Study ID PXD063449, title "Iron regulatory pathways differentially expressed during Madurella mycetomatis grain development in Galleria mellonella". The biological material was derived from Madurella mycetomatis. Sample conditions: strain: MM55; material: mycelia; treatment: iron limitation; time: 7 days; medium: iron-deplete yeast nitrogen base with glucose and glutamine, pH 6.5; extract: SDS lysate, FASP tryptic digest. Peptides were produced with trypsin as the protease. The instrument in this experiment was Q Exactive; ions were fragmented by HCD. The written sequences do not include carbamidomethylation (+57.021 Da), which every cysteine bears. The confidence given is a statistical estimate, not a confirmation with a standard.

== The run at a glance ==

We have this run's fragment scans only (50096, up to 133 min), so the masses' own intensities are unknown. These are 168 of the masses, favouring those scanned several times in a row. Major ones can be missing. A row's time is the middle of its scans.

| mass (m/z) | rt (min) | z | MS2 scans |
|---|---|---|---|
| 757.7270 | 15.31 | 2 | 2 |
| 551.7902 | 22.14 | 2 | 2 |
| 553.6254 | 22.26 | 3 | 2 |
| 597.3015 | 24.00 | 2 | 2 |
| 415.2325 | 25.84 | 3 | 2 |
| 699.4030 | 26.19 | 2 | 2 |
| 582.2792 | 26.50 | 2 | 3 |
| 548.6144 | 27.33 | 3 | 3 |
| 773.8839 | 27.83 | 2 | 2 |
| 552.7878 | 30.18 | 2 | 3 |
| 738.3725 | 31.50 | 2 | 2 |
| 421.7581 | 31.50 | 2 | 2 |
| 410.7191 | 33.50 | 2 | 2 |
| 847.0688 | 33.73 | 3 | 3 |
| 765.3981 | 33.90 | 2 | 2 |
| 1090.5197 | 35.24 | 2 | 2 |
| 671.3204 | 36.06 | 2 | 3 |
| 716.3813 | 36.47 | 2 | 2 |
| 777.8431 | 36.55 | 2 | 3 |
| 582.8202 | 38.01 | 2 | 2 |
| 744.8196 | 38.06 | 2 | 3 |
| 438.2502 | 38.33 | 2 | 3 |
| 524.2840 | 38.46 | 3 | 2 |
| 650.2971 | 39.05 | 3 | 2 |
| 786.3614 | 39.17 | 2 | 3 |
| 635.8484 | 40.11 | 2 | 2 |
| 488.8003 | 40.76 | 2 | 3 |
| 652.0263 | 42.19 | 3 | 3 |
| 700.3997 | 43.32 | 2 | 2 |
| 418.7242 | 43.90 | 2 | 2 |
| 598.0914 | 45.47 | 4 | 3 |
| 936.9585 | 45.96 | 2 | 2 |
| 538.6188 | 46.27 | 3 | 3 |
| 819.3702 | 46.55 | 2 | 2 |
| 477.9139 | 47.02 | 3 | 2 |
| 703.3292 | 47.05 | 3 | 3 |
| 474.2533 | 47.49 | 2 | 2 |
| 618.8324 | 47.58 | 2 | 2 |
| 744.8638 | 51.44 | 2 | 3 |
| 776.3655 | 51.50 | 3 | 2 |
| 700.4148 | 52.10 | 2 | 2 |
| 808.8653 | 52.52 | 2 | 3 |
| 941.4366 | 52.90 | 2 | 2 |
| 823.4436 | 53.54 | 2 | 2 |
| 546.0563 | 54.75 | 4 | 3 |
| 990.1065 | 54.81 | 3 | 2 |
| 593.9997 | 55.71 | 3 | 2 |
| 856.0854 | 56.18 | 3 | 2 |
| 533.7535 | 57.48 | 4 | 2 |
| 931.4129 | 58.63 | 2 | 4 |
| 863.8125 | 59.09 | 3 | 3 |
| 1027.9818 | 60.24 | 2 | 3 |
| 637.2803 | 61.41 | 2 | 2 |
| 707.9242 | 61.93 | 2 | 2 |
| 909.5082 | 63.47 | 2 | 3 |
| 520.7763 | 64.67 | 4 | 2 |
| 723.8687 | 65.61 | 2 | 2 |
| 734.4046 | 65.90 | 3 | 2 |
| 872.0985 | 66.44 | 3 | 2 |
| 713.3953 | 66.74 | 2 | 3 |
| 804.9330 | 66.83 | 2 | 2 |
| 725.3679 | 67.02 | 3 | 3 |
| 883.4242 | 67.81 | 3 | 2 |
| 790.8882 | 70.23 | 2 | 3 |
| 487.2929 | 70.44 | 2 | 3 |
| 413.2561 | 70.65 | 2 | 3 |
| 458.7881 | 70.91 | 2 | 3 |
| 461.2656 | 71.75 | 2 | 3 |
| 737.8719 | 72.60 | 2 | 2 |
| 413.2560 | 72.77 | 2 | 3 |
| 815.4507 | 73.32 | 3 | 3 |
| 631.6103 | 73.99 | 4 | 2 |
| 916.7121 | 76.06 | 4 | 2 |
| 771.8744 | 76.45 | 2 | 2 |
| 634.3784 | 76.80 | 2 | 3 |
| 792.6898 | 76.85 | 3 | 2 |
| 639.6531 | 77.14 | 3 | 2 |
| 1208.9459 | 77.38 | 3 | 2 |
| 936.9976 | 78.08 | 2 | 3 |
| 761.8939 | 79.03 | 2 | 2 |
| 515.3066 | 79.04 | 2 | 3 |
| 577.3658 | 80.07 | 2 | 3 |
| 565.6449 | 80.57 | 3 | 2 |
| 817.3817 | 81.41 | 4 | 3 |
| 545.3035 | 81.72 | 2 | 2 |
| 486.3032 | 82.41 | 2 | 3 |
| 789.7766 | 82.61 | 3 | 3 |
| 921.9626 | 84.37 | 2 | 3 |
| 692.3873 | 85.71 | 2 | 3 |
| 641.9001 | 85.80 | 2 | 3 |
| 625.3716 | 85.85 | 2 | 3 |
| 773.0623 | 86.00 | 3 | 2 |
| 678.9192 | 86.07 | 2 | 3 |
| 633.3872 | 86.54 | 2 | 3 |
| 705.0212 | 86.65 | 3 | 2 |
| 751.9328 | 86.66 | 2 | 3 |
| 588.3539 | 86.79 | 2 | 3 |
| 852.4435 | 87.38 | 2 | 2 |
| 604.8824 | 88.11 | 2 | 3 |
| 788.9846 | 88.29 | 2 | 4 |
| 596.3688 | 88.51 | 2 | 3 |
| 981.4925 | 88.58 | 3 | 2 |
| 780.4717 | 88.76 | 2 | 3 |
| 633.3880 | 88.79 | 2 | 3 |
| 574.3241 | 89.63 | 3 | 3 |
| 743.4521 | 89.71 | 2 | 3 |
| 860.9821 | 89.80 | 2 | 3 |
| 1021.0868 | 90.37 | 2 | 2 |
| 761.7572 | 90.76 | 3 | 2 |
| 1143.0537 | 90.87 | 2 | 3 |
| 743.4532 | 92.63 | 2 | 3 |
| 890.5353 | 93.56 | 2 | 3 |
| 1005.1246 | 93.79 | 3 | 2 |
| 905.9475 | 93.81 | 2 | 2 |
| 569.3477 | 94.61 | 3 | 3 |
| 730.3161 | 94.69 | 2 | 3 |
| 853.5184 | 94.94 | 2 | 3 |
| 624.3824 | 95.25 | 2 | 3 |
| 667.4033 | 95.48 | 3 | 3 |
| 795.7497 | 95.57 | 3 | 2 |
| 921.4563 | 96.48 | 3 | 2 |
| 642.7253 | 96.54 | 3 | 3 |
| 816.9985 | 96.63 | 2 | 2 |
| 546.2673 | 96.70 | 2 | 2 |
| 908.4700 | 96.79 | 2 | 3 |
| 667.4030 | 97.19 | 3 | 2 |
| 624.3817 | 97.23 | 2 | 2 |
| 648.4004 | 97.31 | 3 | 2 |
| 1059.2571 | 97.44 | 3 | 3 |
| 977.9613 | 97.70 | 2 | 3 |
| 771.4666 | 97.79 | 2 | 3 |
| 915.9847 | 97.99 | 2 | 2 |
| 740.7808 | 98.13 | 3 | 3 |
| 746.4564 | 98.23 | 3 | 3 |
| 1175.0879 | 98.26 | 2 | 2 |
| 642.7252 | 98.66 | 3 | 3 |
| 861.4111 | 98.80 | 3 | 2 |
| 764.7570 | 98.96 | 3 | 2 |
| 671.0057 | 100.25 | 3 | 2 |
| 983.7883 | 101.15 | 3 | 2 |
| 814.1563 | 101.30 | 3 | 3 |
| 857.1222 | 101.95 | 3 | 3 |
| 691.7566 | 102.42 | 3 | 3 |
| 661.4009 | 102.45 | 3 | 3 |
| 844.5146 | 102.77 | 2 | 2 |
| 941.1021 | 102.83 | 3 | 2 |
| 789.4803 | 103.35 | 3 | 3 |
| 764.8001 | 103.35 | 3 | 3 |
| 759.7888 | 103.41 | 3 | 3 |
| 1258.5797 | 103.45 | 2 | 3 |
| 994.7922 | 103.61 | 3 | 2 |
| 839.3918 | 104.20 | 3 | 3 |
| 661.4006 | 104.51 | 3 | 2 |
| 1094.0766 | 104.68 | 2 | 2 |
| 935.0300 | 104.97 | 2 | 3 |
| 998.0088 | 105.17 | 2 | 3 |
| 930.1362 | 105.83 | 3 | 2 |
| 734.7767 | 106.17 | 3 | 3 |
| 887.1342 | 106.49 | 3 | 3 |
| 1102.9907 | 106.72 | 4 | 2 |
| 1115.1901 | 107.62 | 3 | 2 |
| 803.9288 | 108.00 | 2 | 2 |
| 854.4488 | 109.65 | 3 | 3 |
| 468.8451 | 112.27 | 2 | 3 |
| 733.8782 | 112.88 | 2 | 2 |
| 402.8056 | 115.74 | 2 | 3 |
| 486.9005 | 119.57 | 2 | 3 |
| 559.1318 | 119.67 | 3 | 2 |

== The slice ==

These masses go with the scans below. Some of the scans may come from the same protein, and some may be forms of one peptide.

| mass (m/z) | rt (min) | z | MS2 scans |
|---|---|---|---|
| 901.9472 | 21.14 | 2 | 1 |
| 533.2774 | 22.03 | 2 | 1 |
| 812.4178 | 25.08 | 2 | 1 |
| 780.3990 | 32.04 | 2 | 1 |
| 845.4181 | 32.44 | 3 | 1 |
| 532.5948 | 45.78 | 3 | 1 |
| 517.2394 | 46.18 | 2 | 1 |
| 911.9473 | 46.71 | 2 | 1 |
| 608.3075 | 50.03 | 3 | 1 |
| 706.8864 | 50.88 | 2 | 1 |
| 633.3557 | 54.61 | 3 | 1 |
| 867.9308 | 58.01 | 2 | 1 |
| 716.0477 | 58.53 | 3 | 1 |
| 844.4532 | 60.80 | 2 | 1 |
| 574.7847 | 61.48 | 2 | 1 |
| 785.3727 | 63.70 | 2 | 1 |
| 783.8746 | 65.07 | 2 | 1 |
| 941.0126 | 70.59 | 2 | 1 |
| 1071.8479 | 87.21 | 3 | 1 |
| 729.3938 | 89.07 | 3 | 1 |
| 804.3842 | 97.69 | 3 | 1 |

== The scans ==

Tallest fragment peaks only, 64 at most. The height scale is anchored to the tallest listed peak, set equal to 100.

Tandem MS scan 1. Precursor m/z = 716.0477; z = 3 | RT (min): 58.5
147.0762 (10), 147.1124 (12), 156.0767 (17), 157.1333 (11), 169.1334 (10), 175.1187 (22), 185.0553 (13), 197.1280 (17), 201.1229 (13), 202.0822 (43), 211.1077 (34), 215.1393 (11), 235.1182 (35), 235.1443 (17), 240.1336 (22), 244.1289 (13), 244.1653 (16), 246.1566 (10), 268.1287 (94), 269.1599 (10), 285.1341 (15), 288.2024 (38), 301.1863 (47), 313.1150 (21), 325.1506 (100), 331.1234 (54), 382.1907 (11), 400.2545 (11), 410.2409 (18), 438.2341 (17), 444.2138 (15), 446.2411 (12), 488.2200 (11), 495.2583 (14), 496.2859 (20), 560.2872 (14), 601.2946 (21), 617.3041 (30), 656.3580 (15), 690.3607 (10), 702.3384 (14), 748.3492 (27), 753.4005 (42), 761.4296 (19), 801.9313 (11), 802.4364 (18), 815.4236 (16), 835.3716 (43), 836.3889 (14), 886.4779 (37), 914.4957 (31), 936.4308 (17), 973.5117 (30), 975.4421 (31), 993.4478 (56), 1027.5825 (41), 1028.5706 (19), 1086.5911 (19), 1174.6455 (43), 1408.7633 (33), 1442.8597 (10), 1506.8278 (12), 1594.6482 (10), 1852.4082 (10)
Suggested sequence: NSEIVPPPHFIVLTPEEAR with an M+1 precursor, probability 99%
Annotated peaks: y1 (175.1187), b2-17 (185.0553), b2 (202.0822), y2 (246.1566), b3-18 (313.1150), b3 (331.1234), b4 (444.2138), y5 (601.2946), y11^2 (656.3580), y6 (702.3384), y13^2 (753.4005), y14^2 (801.9313), y14^2 isotope (802.4364), y7 (815.4236), y8 (914.4957), y9 (1027.5825), y10 (1174.6455), y12 (1408.7633)

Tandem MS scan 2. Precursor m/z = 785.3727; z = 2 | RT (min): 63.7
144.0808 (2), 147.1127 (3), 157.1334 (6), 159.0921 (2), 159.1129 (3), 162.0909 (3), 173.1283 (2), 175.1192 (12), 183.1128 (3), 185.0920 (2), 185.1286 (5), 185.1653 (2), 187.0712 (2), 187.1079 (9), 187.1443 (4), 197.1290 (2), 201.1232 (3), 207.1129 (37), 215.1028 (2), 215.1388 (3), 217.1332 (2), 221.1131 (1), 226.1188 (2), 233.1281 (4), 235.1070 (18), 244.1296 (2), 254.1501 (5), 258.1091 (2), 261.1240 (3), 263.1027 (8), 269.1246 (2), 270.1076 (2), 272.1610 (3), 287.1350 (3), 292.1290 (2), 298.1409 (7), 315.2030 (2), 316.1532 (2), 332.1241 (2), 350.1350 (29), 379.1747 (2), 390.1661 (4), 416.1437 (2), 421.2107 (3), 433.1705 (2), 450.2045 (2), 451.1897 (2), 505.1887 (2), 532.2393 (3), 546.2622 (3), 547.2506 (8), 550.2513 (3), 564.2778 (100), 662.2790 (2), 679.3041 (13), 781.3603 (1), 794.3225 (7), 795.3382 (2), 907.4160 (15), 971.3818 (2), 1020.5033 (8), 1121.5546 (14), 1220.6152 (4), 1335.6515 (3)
Suggested sequence: SFDVTIIDDPYER, probability 99%
Annotated peaks: int. VT-28 (173.1283), y1 (175.1192), int. VT-18 (183.1128), int. DV-28 (187.1079), int. TI-28 (187.1443), int. TI-18 (197.1290), int. VT (201.1232), a2 (207.1129), int. DV (215.1028), int. TI (215.1388), int. PY-28 (233.1281), b2 (235.1070), int. PY (261.1240), int. FD (263.1027), y2-17 (287.1350), int. DVT-18 (298.1409), int. DVT (316.1532), b3-18 (332.1241), b3 (350.1350), int. PYE (390.1661), b5-18 (532.2393), y4-18 (546.2622), y4-17 (547.2506), b5 (550.2513), y4 (564.2778), y5-17 (662.2790), y5 (679.3041), y7 (907.4160), y8 (1020.5033), y9 (1121.5546), y10 (1220.6152), y11 (1335.6515)

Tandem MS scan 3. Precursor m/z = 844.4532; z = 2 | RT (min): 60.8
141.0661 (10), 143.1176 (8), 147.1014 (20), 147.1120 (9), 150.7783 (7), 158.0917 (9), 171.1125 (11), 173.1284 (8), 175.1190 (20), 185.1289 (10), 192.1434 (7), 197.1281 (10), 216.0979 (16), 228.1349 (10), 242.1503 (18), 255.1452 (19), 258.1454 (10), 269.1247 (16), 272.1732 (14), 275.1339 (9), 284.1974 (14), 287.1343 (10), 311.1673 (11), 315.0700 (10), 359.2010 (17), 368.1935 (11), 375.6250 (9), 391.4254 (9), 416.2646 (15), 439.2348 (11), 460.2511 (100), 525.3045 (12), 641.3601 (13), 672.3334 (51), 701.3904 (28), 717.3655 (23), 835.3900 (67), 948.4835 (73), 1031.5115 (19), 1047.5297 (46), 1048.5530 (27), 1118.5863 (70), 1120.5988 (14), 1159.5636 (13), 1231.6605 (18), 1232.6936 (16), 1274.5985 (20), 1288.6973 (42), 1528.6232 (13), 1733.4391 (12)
Suggested sequence: ASQLGLAVLYPDTSPR, probability 99%
Annotated peaks: b2-18 (141.0661), int. LG-28 (143.1176), y1-17 (158.0917), int. LG (171.1125), y1 (175.1190), int. LA (185.1289), int. SQ (216.0979), int. QL (242.1503), y2-17 (255.1452), b3-18 (269.1247), y2 (272.1732), int. LGL (284.1974), b3 (287.1343), y3 (359.2010), b5-18 (439.2348), y4 (460.2511), b7 (641.3601), y6 (672.3334), y13^2 (701.3904), y7 (835.3900), y8 (948.4835), y9 (1047.5297), y10 (1118.5863), y11 (1231.6605), y12 (1288.6973)
Further peaks fit a co-eluting peptide: STNLDQWQWDQLR/2 at m/z 845.40, with y3 (416.2646), y5 (717.3655), y7 (1031.5115), y8 (1159.5636), y9 (1274.5985)

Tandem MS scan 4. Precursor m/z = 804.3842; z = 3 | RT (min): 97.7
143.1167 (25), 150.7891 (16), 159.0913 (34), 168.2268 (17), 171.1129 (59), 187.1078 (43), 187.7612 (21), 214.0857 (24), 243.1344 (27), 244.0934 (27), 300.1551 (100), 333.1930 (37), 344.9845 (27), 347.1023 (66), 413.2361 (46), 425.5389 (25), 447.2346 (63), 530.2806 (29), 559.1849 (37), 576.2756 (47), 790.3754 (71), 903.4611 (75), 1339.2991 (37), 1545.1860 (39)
Suggested sequence: ETCGEYVLDGVVSVIDVENWK, probability 90%
Annotated peaks: imm W (159.0913), y2 (333.1930), int. CGE (347.1023), y3 (447.2346), b5-18 (559.1849), y4 (576.2756), y6 (790.3754), y7 (903.4611)

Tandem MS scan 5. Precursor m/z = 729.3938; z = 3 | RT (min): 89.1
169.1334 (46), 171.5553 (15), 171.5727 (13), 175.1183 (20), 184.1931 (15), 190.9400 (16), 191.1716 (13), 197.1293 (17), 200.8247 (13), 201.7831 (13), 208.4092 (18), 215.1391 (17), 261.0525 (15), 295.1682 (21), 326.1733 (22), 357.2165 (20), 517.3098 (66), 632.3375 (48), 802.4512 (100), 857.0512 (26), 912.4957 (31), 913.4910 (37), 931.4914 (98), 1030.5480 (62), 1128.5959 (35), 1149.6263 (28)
Suggested sequence: DKLDILVDFPVEGLDLTQR, probability 90%
Annotated peaks: int. PV-28 (169.1334), y1 (175.1183), int. PV (197.1293), int. LT (215.1391), int. PVE (326.1733), b3 (357.2165), y4 (517.3098), y5 (632.3375), y7 (802.4512), b8 (912.4957), y8-18 (913.4910), y8 (931.4914), y9 (1030.5480)

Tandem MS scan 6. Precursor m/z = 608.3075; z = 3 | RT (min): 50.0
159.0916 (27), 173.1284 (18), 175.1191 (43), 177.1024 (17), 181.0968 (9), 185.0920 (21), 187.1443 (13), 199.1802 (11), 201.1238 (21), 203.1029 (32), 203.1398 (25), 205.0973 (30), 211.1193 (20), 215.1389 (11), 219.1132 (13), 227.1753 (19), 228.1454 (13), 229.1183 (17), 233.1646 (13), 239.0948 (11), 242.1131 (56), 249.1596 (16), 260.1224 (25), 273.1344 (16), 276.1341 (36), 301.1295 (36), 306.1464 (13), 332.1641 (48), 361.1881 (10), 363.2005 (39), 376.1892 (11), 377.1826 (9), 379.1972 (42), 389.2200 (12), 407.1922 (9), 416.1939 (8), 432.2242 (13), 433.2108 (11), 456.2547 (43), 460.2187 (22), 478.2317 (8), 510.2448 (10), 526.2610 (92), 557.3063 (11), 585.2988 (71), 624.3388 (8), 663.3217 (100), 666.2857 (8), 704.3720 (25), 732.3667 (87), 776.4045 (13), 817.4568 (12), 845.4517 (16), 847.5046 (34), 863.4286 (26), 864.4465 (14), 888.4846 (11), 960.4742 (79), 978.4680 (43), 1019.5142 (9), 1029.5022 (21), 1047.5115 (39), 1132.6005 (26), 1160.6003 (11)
Suggested sequence: ARLDEFIDSIHYSTR, probability 99%
Annotated peaks: int. SI-28 (173.1284), y1 (175.1191), int. SI (201.1238), b2-17 (211.1193), b2 (228.1454), int. LD (229.1183), int. HY-28 (273.1344), int. HY (301.1295), y5^2 (332.1641), y3 (363.2005), int. FID (376.1892), y7^2 (432.2242), b4 (456.2547), y4 (526.2610), a5 (557.3063), b5 (585.2988), y5 (663.3217), a6 (704.3720), b6 (732.3667), y6 (776.4045), a7 (817.4568), b7 (845.4517), b8 (960.4742), y8 (978.4680), a9 (1019.5142), b9-18 (1029.5022), b9 (1047.5115), a10 (1132.6005), b10 (1160.6003)

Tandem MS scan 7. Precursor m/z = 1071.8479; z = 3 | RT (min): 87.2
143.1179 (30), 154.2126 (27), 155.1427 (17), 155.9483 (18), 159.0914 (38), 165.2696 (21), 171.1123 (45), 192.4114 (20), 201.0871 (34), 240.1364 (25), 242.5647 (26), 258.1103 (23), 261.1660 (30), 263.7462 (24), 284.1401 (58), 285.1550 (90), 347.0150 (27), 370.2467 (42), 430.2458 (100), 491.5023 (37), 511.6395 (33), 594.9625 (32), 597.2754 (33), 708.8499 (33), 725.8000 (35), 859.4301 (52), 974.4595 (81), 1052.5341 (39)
Suggested sequence: GLNLPGEKDAWDFGEAAGFYVDATQEPWK with an M+2 precursor, probability 60%
Annotated peaks: a2 (143.1179), imm W (159.0914), b2 (171.1123), int. EA (201.0871), int. QE (258.1103), int. PW (284.1401), b3 (285.1550), y3 (430.2458), y7 (859.4301), y8 (974.4595)

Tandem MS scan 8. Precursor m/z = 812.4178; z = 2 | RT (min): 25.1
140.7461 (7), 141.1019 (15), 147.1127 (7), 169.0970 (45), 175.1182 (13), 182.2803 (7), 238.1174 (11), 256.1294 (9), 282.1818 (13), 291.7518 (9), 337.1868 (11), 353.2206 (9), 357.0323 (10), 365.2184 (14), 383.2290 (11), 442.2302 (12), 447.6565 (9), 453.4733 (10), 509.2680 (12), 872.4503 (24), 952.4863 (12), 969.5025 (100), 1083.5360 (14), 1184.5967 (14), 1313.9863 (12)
Suggested sequence: SAPALTNPPAATANAEK, probability 90%
Annotated peaks: int. AP-28 (141.1019), y1 (147.1127), int. AP (169.0970), b3-18 (238.1174), b3 (256.1294), int. PAL (282.1818), int. PPAA (337.1868), int. APAL (353.2206), int. PALT (383.2290), y9 (872.4503), y10-17 (952.4863), y10 (969.5025), y11 (1083.5360), y12 (1184.5967)

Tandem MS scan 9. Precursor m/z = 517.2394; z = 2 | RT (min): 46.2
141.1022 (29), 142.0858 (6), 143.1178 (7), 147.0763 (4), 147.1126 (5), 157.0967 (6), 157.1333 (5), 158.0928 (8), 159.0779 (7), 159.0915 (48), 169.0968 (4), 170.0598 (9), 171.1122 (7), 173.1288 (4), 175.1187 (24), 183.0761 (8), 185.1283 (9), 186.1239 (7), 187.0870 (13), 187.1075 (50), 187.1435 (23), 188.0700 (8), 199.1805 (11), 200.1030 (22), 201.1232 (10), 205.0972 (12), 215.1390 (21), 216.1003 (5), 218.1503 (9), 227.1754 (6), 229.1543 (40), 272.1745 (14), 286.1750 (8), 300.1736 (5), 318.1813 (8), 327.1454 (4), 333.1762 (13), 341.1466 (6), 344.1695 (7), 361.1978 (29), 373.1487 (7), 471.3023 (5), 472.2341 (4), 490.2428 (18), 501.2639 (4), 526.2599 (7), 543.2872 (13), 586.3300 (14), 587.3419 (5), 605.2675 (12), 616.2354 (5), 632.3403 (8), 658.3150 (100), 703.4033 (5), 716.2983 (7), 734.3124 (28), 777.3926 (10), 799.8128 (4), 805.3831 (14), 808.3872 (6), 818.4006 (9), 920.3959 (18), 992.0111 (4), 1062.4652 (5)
Suggested sequence: LWEDEWR, probability 99%
Annotated peaks: y1-17 (158.0928), imm W (159.0915), y1 (175.1187), a2 (272.1745), b2 (300.1736), y2-17 (344.1695), y2 (361.1978), y3-18 (472.2341), y3 (490.2428), y4 (605.2675), y5-18 (716.2983), y5 (734.3124), y6 (920.3959)

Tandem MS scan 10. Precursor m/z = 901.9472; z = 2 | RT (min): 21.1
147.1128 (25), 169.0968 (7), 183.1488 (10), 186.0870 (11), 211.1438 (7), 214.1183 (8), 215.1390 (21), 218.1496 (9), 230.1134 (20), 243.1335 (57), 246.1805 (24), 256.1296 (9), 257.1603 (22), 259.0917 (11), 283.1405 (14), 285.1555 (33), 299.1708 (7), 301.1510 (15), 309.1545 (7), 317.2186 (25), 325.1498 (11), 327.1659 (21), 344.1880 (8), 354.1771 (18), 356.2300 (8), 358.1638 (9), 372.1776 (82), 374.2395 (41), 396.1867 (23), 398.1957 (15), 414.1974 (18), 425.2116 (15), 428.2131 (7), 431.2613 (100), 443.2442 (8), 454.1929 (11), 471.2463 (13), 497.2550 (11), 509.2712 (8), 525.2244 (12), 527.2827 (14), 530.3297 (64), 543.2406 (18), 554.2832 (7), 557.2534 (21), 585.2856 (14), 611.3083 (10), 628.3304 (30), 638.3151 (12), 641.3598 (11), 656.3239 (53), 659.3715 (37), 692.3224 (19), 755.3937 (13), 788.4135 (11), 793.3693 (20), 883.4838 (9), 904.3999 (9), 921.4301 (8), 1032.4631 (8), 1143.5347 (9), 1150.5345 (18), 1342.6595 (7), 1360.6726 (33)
Suggested sequence: AATGAAPLTQQTGSSGADAK, probability 90%
Annotated peaks: y1 (147.1128), y2 (218.1496), b4-18 (283.1405), b4 (301.1510), b5-18 (354.1771), b6-18 (425.2116), y8 (692.3224), y9 (793.3693), y10-17 (904.3999), y10 (921.4301), y11-17 (1032.4631), y12 (1150.5345), b15 (1342.6595), y14 (1360.6726)

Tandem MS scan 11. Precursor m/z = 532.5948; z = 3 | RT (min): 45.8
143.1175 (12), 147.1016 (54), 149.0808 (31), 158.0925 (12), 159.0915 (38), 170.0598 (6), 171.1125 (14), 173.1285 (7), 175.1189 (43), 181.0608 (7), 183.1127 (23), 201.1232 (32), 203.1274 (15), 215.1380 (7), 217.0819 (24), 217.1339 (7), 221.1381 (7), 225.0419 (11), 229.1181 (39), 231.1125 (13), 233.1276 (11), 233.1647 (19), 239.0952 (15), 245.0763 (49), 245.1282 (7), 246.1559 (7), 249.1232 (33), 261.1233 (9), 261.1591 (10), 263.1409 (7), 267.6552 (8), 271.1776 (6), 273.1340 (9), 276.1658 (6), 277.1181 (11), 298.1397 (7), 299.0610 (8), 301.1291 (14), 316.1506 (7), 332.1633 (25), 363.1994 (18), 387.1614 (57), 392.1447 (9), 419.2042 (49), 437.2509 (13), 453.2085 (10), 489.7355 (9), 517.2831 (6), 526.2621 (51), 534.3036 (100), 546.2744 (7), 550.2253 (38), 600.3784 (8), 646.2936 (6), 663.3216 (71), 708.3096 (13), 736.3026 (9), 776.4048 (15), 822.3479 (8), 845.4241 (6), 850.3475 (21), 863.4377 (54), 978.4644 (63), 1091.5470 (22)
Compared with scan 6, this peptide measures about 227.14 Da lighter. Shared peaks include scan 6's y1, y3, y4, y5, y5^2, y6 and y8. Shifted by that mass: that scan's b4 to 229.1181 (b2 here).
Suggested sequence: LDEFIDSIHYSTR, probability 99%
Annotated peaks: y1-17 (158.0925), y1 (175.1189), a2 (201.1232), b2 (229.1181), y2 (276.1658), int. IDS-18 (298.1397), int. IDS (316.1506), y5^2 (332.1633), y3 (363.1994), int. DEF (392.1447), int. DSIH (453.2085), y8^2 (489.7355), y4 (526.2621), y9^2 (546.2744), y5-17 (646.2936), y5 (663.3216), y6 (776.4048), y7-18 (845.4241), y7 (863.4377), y8 (978.4644), y9 (1091.5470)

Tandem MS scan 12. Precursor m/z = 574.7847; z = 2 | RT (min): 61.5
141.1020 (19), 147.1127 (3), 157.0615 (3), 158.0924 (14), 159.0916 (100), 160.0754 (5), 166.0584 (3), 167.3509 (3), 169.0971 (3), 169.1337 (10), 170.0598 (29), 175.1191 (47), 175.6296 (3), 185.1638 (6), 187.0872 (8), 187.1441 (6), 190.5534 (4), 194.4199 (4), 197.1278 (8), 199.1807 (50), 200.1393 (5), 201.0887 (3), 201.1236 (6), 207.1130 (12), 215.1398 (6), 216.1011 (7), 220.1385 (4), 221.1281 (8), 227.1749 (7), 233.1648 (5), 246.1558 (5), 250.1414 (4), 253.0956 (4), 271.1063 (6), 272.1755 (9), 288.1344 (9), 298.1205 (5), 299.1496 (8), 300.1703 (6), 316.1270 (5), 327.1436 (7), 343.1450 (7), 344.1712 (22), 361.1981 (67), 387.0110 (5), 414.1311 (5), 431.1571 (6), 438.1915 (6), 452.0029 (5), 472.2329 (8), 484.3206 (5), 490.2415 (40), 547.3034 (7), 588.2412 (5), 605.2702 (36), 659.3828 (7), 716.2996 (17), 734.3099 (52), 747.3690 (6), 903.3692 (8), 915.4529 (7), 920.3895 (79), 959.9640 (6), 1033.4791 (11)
Suggested sequence: LLWEDEWR with an M+2 precursor, probability 99%
Annotated peaks: y1-17 (158.0924), imm W (159.0916), y1 (175.1191), a2 (199.1807), b2 (227.1749), int. LW-28 (272.1755), int. WE-28 (288.1344), int. WE-18 (298.1205), int. LW (300.1703), int. WE (316.1270), y2-17 (344.1712), y2 (361.1981), int. WED (431.1571), y3-18 (472.2329), y3 (490.2415), y4-17 (588.2412), y4 (605.2702), y5-18 (716.2996), y5 (734.3099), y6-17 (903.3692), y6 (920.3895), y7 (1033.4791)

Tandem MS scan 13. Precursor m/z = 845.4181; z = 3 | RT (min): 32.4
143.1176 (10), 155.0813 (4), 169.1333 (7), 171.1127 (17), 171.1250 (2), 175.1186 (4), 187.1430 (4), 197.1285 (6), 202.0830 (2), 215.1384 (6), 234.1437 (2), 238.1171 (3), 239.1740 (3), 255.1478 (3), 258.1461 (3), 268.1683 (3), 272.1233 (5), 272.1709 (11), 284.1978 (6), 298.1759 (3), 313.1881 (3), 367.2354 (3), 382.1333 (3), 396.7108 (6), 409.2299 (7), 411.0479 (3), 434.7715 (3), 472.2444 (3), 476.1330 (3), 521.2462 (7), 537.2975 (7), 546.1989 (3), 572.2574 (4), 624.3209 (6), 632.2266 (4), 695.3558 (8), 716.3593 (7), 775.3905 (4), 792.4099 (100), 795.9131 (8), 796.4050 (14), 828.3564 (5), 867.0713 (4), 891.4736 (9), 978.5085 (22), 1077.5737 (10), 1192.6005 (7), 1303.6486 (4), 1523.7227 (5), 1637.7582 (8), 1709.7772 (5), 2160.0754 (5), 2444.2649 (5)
Suggested sequence: AVLTTSGPVANSDEDVSVPASQHPR, probability 99%
Annotated peaks: a2 (143.1176), int. GP (155.0813), int. PV-28 (169.1333), b2 (171.1127), y1 (175.1186), int. LT-28 (187.1430), int. PV (197.1285), int. NS (202.0830), int. LT (215.1384), y2-17 (255.1478), y2 (272.1709), b3 (284.1978), b4-18 (367.2354), y7^2 (396.7108), y3 (409.2299), int. PASQH (521.2462), y4 (537.2975), y5 (624.3209), y6 (695.3558), y7-17 (775.3905), y7 (792.4099), y8 (891.4736), y9 (978.5085), y10 (1077.5737), y11 (1192.6005), y12-18 (1303.6486), y14 (1523.7227), y15 (1637.7582)

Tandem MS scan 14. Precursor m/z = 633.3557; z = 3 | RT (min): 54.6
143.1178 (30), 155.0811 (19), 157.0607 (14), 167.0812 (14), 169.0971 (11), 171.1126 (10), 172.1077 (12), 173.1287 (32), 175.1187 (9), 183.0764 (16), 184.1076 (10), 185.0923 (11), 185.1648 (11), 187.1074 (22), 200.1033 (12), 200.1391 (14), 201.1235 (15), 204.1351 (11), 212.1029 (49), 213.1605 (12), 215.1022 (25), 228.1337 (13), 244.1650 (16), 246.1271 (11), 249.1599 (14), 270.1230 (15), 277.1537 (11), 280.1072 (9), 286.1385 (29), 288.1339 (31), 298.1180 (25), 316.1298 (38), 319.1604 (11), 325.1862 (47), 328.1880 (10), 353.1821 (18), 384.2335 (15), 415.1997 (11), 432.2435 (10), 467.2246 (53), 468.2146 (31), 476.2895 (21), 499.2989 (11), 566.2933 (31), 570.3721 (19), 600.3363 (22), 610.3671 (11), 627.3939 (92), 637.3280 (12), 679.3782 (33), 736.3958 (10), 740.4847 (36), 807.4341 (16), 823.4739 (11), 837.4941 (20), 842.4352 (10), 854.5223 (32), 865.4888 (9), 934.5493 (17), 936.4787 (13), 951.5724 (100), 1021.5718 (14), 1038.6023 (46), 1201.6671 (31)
Suggested sequence: QAGIDVLYSPNLGGLRPK, probability 99%
Annotated peaks: int. GI-28 (143.1178), int. SP-18 (167.0812), int. GI (171.1126), a2 (172.1077), b2-17 (183.0764), int. PN-28 (184.1076), int. SP (185.0923), int. VL-28 (185.1648), int. DV-28 (187.1074), b2 (200.1033), int. NL-28 (200.1391), int. PN (212.1029), int. VL (213.1605), int. DV (215.1022), int. NL (228.1337), y2 (244.1650), int. LY-28 (249.1599), int. LY (277.1537), int. GID (286.1385), int. PNL (325.1862), int. IDV (328.1880), b4-17 (353.1821), int. GGLR (384.2335), b5-18 (467.2246), y9^2 (476.2895), b6-18 (566.2933), y5 (570.3721), y6-17 (610.3671), y6 (627.3939), b7-18 (679.3782), y7 (740.4847), y8-17 (837.4941), b8-18 (842.4352), y8 (854.5223), y9-17 (934.5493), y9 (951.5724), y10-17 (1021.5718), y10 (1038.6023), y11 (1201.6671)

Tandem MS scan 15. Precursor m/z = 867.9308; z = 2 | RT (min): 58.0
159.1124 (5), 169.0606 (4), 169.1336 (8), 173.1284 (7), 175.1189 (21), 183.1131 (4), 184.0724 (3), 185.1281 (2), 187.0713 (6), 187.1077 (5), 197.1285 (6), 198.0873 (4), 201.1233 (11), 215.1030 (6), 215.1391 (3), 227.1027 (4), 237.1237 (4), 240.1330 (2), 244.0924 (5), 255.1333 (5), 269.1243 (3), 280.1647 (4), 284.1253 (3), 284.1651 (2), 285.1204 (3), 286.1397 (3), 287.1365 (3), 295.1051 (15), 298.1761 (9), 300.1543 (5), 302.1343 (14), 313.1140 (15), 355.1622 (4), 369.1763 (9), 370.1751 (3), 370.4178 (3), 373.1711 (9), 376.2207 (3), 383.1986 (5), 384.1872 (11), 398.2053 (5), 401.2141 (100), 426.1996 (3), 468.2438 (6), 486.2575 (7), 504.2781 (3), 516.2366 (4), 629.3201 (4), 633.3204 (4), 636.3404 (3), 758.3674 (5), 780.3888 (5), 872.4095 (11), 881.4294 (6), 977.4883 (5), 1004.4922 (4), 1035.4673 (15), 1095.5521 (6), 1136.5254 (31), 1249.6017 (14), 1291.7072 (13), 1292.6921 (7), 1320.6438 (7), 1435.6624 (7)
Suggested sequence: ISVDALTYNEIDPER, probability 99%
Annotated peaks: int. SV-28 (159.1124), a2 (173.1284), y1 (175.1189), b2-18 (183.1131), int. AL (185.1281), int. SV (187.1077), int. LT-18 (197.1285), b2 (201.1233), int. VD (215.1030), int. LT (215.1391), int. PE (227.1027), int. SVD-18 (284.1253), int. VDA (286.1397), y2-17 (287.1365), int. DAL (300.1543), int. SVD (302.1343), int. SVDA (373.1711), y3-18 (383.1986), y3-17 (384.1872), y3 (401.2141), b5-18 (468.2438), b5 (486.2575), y4 (516.2366), y5 (629.3201), y6 (758.3674), y7 (872.4095), b9 (977.4883), y8 (1035.4673), y9 (1136.5254), y10 (1249.6017), y11 (1320.6438), y12 (1435.6624)
Further peaks fit a co-eluting peptide: EGGSIPVTLTFEQATGK/2 at m/z 867.95, with b2 (187.0713), b3 (244.0924), y4 (376.2207), y5 (504.2781), y6 (633.3204), y7 (780.3888), y8 (881.4294)

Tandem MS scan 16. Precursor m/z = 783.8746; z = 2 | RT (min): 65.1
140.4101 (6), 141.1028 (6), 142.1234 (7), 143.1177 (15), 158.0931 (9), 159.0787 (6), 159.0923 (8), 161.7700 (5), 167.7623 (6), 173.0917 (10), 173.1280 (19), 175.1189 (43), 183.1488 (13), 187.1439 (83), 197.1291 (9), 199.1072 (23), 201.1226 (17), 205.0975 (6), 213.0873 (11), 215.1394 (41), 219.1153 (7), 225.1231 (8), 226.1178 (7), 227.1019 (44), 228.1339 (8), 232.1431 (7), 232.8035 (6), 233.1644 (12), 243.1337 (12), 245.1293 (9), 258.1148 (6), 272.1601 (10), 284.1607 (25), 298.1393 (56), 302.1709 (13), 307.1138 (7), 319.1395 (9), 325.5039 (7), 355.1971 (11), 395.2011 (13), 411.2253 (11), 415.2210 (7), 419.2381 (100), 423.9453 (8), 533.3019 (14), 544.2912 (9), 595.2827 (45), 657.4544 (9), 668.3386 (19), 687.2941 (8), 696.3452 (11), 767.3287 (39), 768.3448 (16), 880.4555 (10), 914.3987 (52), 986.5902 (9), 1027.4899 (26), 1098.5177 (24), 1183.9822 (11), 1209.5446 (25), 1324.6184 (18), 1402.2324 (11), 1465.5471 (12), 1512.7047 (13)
Suggested sequence: ELPEALFGDAEYGR, probability 99%
Annotated peaks: y1-17 (158.0931), y1 (175.1189), a2 (215.1394), b2-18 (225.1231), y2 (232.1431), b2 (243.1337), int. PEA (298.1393), y3 (395.2011), int. LPEA (411.2253), y5 (595.2827), y7 (767.3287), y8 (914.3987), y9 (1027.4899), y10 (1098.5177), y11-18 (1209.5446), y12 (1324.6184)

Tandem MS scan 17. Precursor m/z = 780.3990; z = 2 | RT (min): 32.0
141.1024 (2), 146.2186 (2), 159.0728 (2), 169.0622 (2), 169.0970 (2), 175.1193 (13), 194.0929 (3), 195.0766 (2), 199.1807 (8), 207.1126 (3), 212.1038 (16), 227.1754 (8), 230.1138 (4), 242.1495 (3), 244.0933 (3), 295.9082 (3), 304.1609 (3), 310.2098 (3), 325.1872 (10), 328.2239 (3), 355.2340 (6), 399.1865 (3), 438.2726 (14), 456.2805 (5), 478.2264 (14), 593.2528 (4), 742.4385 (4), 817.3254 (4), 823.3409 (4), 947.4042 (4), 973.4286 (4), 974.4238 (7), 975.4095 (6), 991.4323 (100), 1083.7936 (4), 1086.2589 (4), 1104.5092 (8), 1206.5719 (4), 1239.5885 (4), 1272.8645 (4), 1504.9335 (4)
Suggested sequence: LLQTIPATEDSSER, probability 99%
Annotated peaks: int. PA-28 (141.1024), int. PA (169.0970), y1 (175.1193), a2 (199.1807), int. QT-18 (212.1038), b2 (227.1754), int. QT (230.1138), int. LQ (242.1495), y2 (304.1609), b3 (355.2340), int. PATE (399.1865), b4-18 (438.2726), b4 (456.2805), y4 (478.2264), y5 (593.2528), y7 (823.3409), y9-18 (973.4286), y9 (991.4323), y10 (1104.5092)

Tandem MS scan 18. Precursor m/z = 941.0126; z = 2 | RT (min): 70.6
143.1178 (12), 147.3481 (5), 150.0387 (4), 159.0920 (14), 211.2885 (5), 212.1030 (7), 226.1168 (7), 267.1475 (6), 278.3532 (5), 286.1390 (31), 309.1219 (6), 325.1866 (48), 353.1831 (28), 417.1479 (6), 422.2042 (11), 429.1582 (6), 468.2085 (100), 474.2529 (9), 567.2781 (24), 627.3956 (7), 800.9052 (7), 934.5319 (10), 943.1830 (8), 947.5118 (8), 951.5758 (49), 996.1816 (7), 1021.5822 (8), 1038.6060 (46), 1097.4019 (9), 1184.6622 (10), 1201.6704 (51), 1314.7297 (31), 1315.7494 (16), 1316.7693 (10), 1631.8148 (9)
Against scan 14, the neutral mass is about 17.03 Da lighter. The peaks in common include that scan's y6, y9, y10 and y11.
Suggested sequence: [Gln->pyro-Glu]-QAGIDVLYSPNLGGLRPK, probability 90%
Annotated peaks: a3 (212.1030), int. GID (286.1390), a4 (325.1866), b4 (353.1831), b5 (468.2085), b6 (567.2781), y6 (627.3956), y9 (951.5758), y10-17 (1021.5822), y10 (1038.6060), y11 (1201.6704)

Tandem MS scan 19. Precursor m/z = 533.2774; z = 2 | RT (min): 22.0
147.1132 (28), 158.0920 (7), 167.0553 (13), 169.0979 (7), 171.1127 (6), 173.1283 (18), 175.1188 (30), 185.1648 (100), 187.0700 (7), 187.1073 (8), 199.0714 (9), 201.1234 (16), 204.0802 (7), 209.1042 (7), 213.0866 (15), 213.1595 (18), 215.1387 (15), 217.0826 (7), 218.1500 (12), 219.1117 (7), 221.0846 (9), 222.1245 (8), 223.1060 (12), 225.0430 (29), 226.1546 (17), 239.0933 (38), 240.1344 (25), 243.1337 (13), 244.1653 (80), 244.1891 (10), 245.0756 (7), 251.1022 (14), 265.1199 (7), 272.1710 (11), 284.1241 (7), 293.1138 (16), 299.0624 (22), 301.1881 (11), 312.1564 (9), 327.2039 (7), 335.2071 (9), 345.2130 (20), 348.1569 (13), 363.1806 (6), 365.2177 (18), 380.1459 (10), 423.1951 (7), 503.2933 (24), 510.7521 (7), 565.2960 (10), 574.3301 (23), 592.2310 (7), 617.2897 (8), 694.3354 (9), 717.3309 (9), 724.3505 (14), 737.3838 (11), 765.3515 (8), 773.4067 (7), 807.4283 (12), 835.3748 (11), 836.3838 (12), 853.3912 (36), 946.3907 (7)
Suggested sequence: VIESYETPK, probability 99%
Annotated peaks: y1 (147.1132), a2 (185.1648), b2 (213.1595), y2-18 (226.1546), y2 (244.1653), y3-18 (327.2039), y3 (345.2130), int. ESY (380.1459), y6 (724.3505), y7-18 (835.3748), y7 (853.3912)

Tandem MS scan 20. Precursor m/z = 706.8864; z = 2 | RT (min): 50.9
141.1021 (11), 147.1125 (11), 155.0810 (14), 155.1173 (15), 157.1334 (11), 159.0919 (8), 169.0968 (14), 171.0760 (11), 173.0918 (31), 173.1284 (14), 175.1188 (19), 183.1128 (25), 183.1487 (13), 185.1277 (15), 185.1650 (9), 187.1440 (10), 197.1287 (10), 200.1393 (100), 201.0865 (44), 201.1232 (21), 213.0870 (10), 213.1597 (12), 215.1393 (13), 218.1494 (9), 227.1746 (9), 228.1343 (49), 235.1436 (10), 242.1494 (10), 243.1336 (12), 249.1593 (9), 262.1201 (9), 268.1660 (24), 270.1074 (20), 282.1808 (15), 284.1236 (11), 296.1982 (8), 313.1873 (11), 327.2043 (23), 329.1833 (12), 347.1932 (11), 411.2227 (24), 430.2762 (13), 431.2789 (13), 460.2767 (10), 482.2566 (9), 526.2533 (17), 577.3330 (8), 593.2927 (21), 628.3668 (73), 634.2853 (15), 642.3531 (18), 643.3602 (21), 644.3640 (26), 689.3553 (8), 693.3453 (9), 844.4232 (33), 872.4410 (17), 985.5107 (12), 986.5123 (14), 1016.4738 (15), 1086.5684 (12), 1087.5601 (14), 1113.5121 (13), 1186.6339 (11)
Suggested sequence: NLVTLEDPALEAK, probability 99%
Annotated peaks: y1 (147.1125), a2 (200.1393), y2-17 (201.1232), y2 (218.1494), b2 (228.1343), int. PAL (282.1808), int. DPA (284.1236), b3 (327.2043), y3-18 (329.1833), y3 (347.1932), b4-17 (411.2227), y4 (460.2767), y6 (628.3668), y8 (872.4410), y9 (985.5107), y9 isotope (986.5123), y10 (1086.5684)

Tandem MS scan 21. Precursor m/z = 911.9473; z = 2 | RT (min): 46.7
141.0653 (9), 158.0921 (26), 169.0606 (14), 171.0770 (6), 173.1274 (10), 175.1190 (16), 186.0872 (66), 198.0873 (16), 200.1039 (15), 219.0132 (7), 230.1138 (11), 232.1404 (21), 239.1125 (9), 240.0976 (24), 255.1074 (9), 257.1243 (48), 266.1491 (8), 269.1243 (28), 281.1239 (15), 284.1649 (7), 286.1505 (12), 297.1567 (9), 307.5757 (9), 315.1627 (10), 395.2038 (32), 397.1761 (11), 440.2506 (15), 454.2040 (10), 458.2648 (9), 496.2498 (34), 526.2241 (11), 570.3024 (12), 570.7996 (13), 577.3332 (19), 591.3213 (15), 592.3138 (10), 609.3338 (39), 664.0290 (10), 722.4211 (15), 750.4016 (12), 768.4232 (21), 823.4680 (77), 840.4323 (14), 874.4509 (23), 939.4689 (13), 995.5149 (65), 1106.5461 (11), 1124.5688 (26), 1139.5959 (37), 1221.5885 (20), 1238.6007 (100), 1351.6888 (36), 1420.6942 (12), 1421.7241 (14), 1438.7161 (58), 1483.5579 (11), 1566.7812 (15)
Suggested sequence: NAAQSINEGDTILTYGR, probability 99%
Annotated peaks: a2 (158.0921), b2-17 (169.0606), y1 (175.1190), b2 (186.0872), int. AQ (200.1039), y2 (232.1404), b3-18 (239.1125), b3-17 (240.0976), b3 (257.1243), y3 (395.2038), b5-18 (454.2040), y4 (496.2498), y5-18 (591.3213), y5-17 (592.3138), y5 (609.3338), y6 (722.4211), y7 (823.4680), y9 (995.5149), y10-18 (1106.5461), y11 (1238.6007), y12 (1351.6888), y13-18 (1420.6942), y13 (1438.7161), y14 (1566.7812)

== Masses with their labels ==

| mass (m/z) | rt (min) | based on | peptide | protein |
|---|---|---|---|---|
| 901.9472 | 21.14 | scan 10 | AATGAAPLTQQTGSSGADAK | Translation initiation factor eIF2B subunit delta (A0A175WFR1) |
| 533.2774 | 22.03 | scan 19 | VIESYETPK | Translation initiation factor eIF2B subunit delta (A0A175WFR1) |
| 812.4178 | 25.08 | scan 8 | SAPALTNPPAATANAEK | Translation initiation factor eIF2B subunit delta (A0A175WFR1) |
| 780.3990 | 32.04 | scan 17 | LLQTIPATEDSSER | ubiquitinyl hydrolase 1 (A0A175VXI7) |
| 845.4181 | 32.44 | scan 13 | AVLTTSGPVANSDEDVSVPASQHPR | GTP-binding protein YjiA (A0A175W2V0) |
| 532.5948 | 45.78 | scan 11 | LDEFIDSIHYSTR | Cyclin-dependent kinases regulatory subunit (A0A175W9M0) |
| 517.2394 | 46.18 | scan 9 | LWEDEWR | Cyclin-dependent kinases regulatory subunit (A0A175W9M0) |
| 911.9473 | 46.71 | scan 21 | NAAQSINEGDTILTYGR | Translation initiation factor eIF2B subunit delta (A0A175WFR1) |
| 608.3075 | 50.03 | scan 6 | ARLDEFIDSIHYSTR | Cyclin-dependent kinases regulatory subunit (A0A175W9M0) |
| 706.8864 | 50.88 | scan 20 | NLVTLEDPALEAK | ubiquitinyl hydrolase 1 (A0A175VXI7) |
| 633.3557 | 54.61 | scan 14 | QAGIDVLYSPNLGGLRPK | Translation initiation factor eIF2B subunit delta (A0A175WFR1) |
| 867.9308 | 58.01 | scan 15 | ISVDALTYNEIDPER | Translation initiation factor eIF2B subunit delta (A0A175WFR1) |
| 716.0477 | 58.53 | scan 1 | NSEIVPPPHFIVLTPEEAR with an M+1 precursor | ubiquitinyl hydrolase 1 (A0A175VXI7) |
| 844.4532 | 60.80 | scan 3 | ASQLGLAVLYPDTSPR | S-formylglutathione hydrolase (A0A175W0D3) |
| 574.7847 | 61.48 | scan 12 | LLWEDEWR with an M+2 precursor | Cyclin-dependent kinases regulatory subunit (A0A175W9M0) |
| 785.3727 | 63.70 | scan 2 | SFDVTIIDDPYER | Translation initiation factor eIF2B subunit delta (A0A175WFR1) |
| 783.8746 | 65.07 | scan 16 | ELPEALFGDAEYGR | S-formylglutathione hydrolase (A0A175W0D3) |
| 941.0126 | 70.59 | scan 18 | [Gln->pyro-Glu]-QAGIDVLYSPNLGGLRPK | Translation initiation factor eIF2B subunit delta (A0A175WFR1) |
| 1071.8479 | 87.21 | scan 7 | GLNLPGEKDAWDFGEAAGFYVDATQEPWK with an M+2 precursor (uncertain) | S-formylglutathione hydrolase (A0A175W0D3), if the peptide is right |
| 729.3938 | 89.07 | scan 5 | DKLDILVDFPVEGLDLTQR | ubiquitinyl hydrolase 1 (A0A175VXI7) |
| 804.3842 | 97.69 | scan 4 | ETCGEYVLDGVVSVIDVENWK | GTP-binding protein YjiA (A0A175W2V0) |

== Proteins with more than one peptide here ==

- Scans 1, 5, 17 and 20: 4 peptides of ubiquitinyl hydrolase 1 (MMYC01_207473, A0A175VXI7). These scans cover residues 450-463, 943-961, 1264-1276 and 1348-1366 of its 1705 residues.
- Scans 2, 8, 10, 14, 15, 18, 19 and 21: 7 peptides of Translation initiation factor eIF2B subunit delta (MMYC01_200686, A0A175WFR1). These scans cover residues 21-37, 63-82, 167-175, 254-270, 287-299, 310-327 and 381-395 of its 445 residues.
- Scans 3 and 16: 2 peptides of S-formylglutathione hydrolase (MMYC01_206583, A0A175W0D3). These scans cover residues 75-90 and 131-144 of its 292 residues. Scan 7 may belong here too.
- Scans 4 and 13: 2 peptides of GTP-binding protein YjiA (MMYC01_204213, A0A175W2V0). These scans cover residues 136-156 and 298-322 of its 394 residues.
- Scans 6, 9, 11 and 12: 4 peptides of Cyclin-dependent kinases regulatory subunit (MMYC01_204138, A0A175W9M0). These scans cover residues 27-41 and 76-83 of its 118 residues.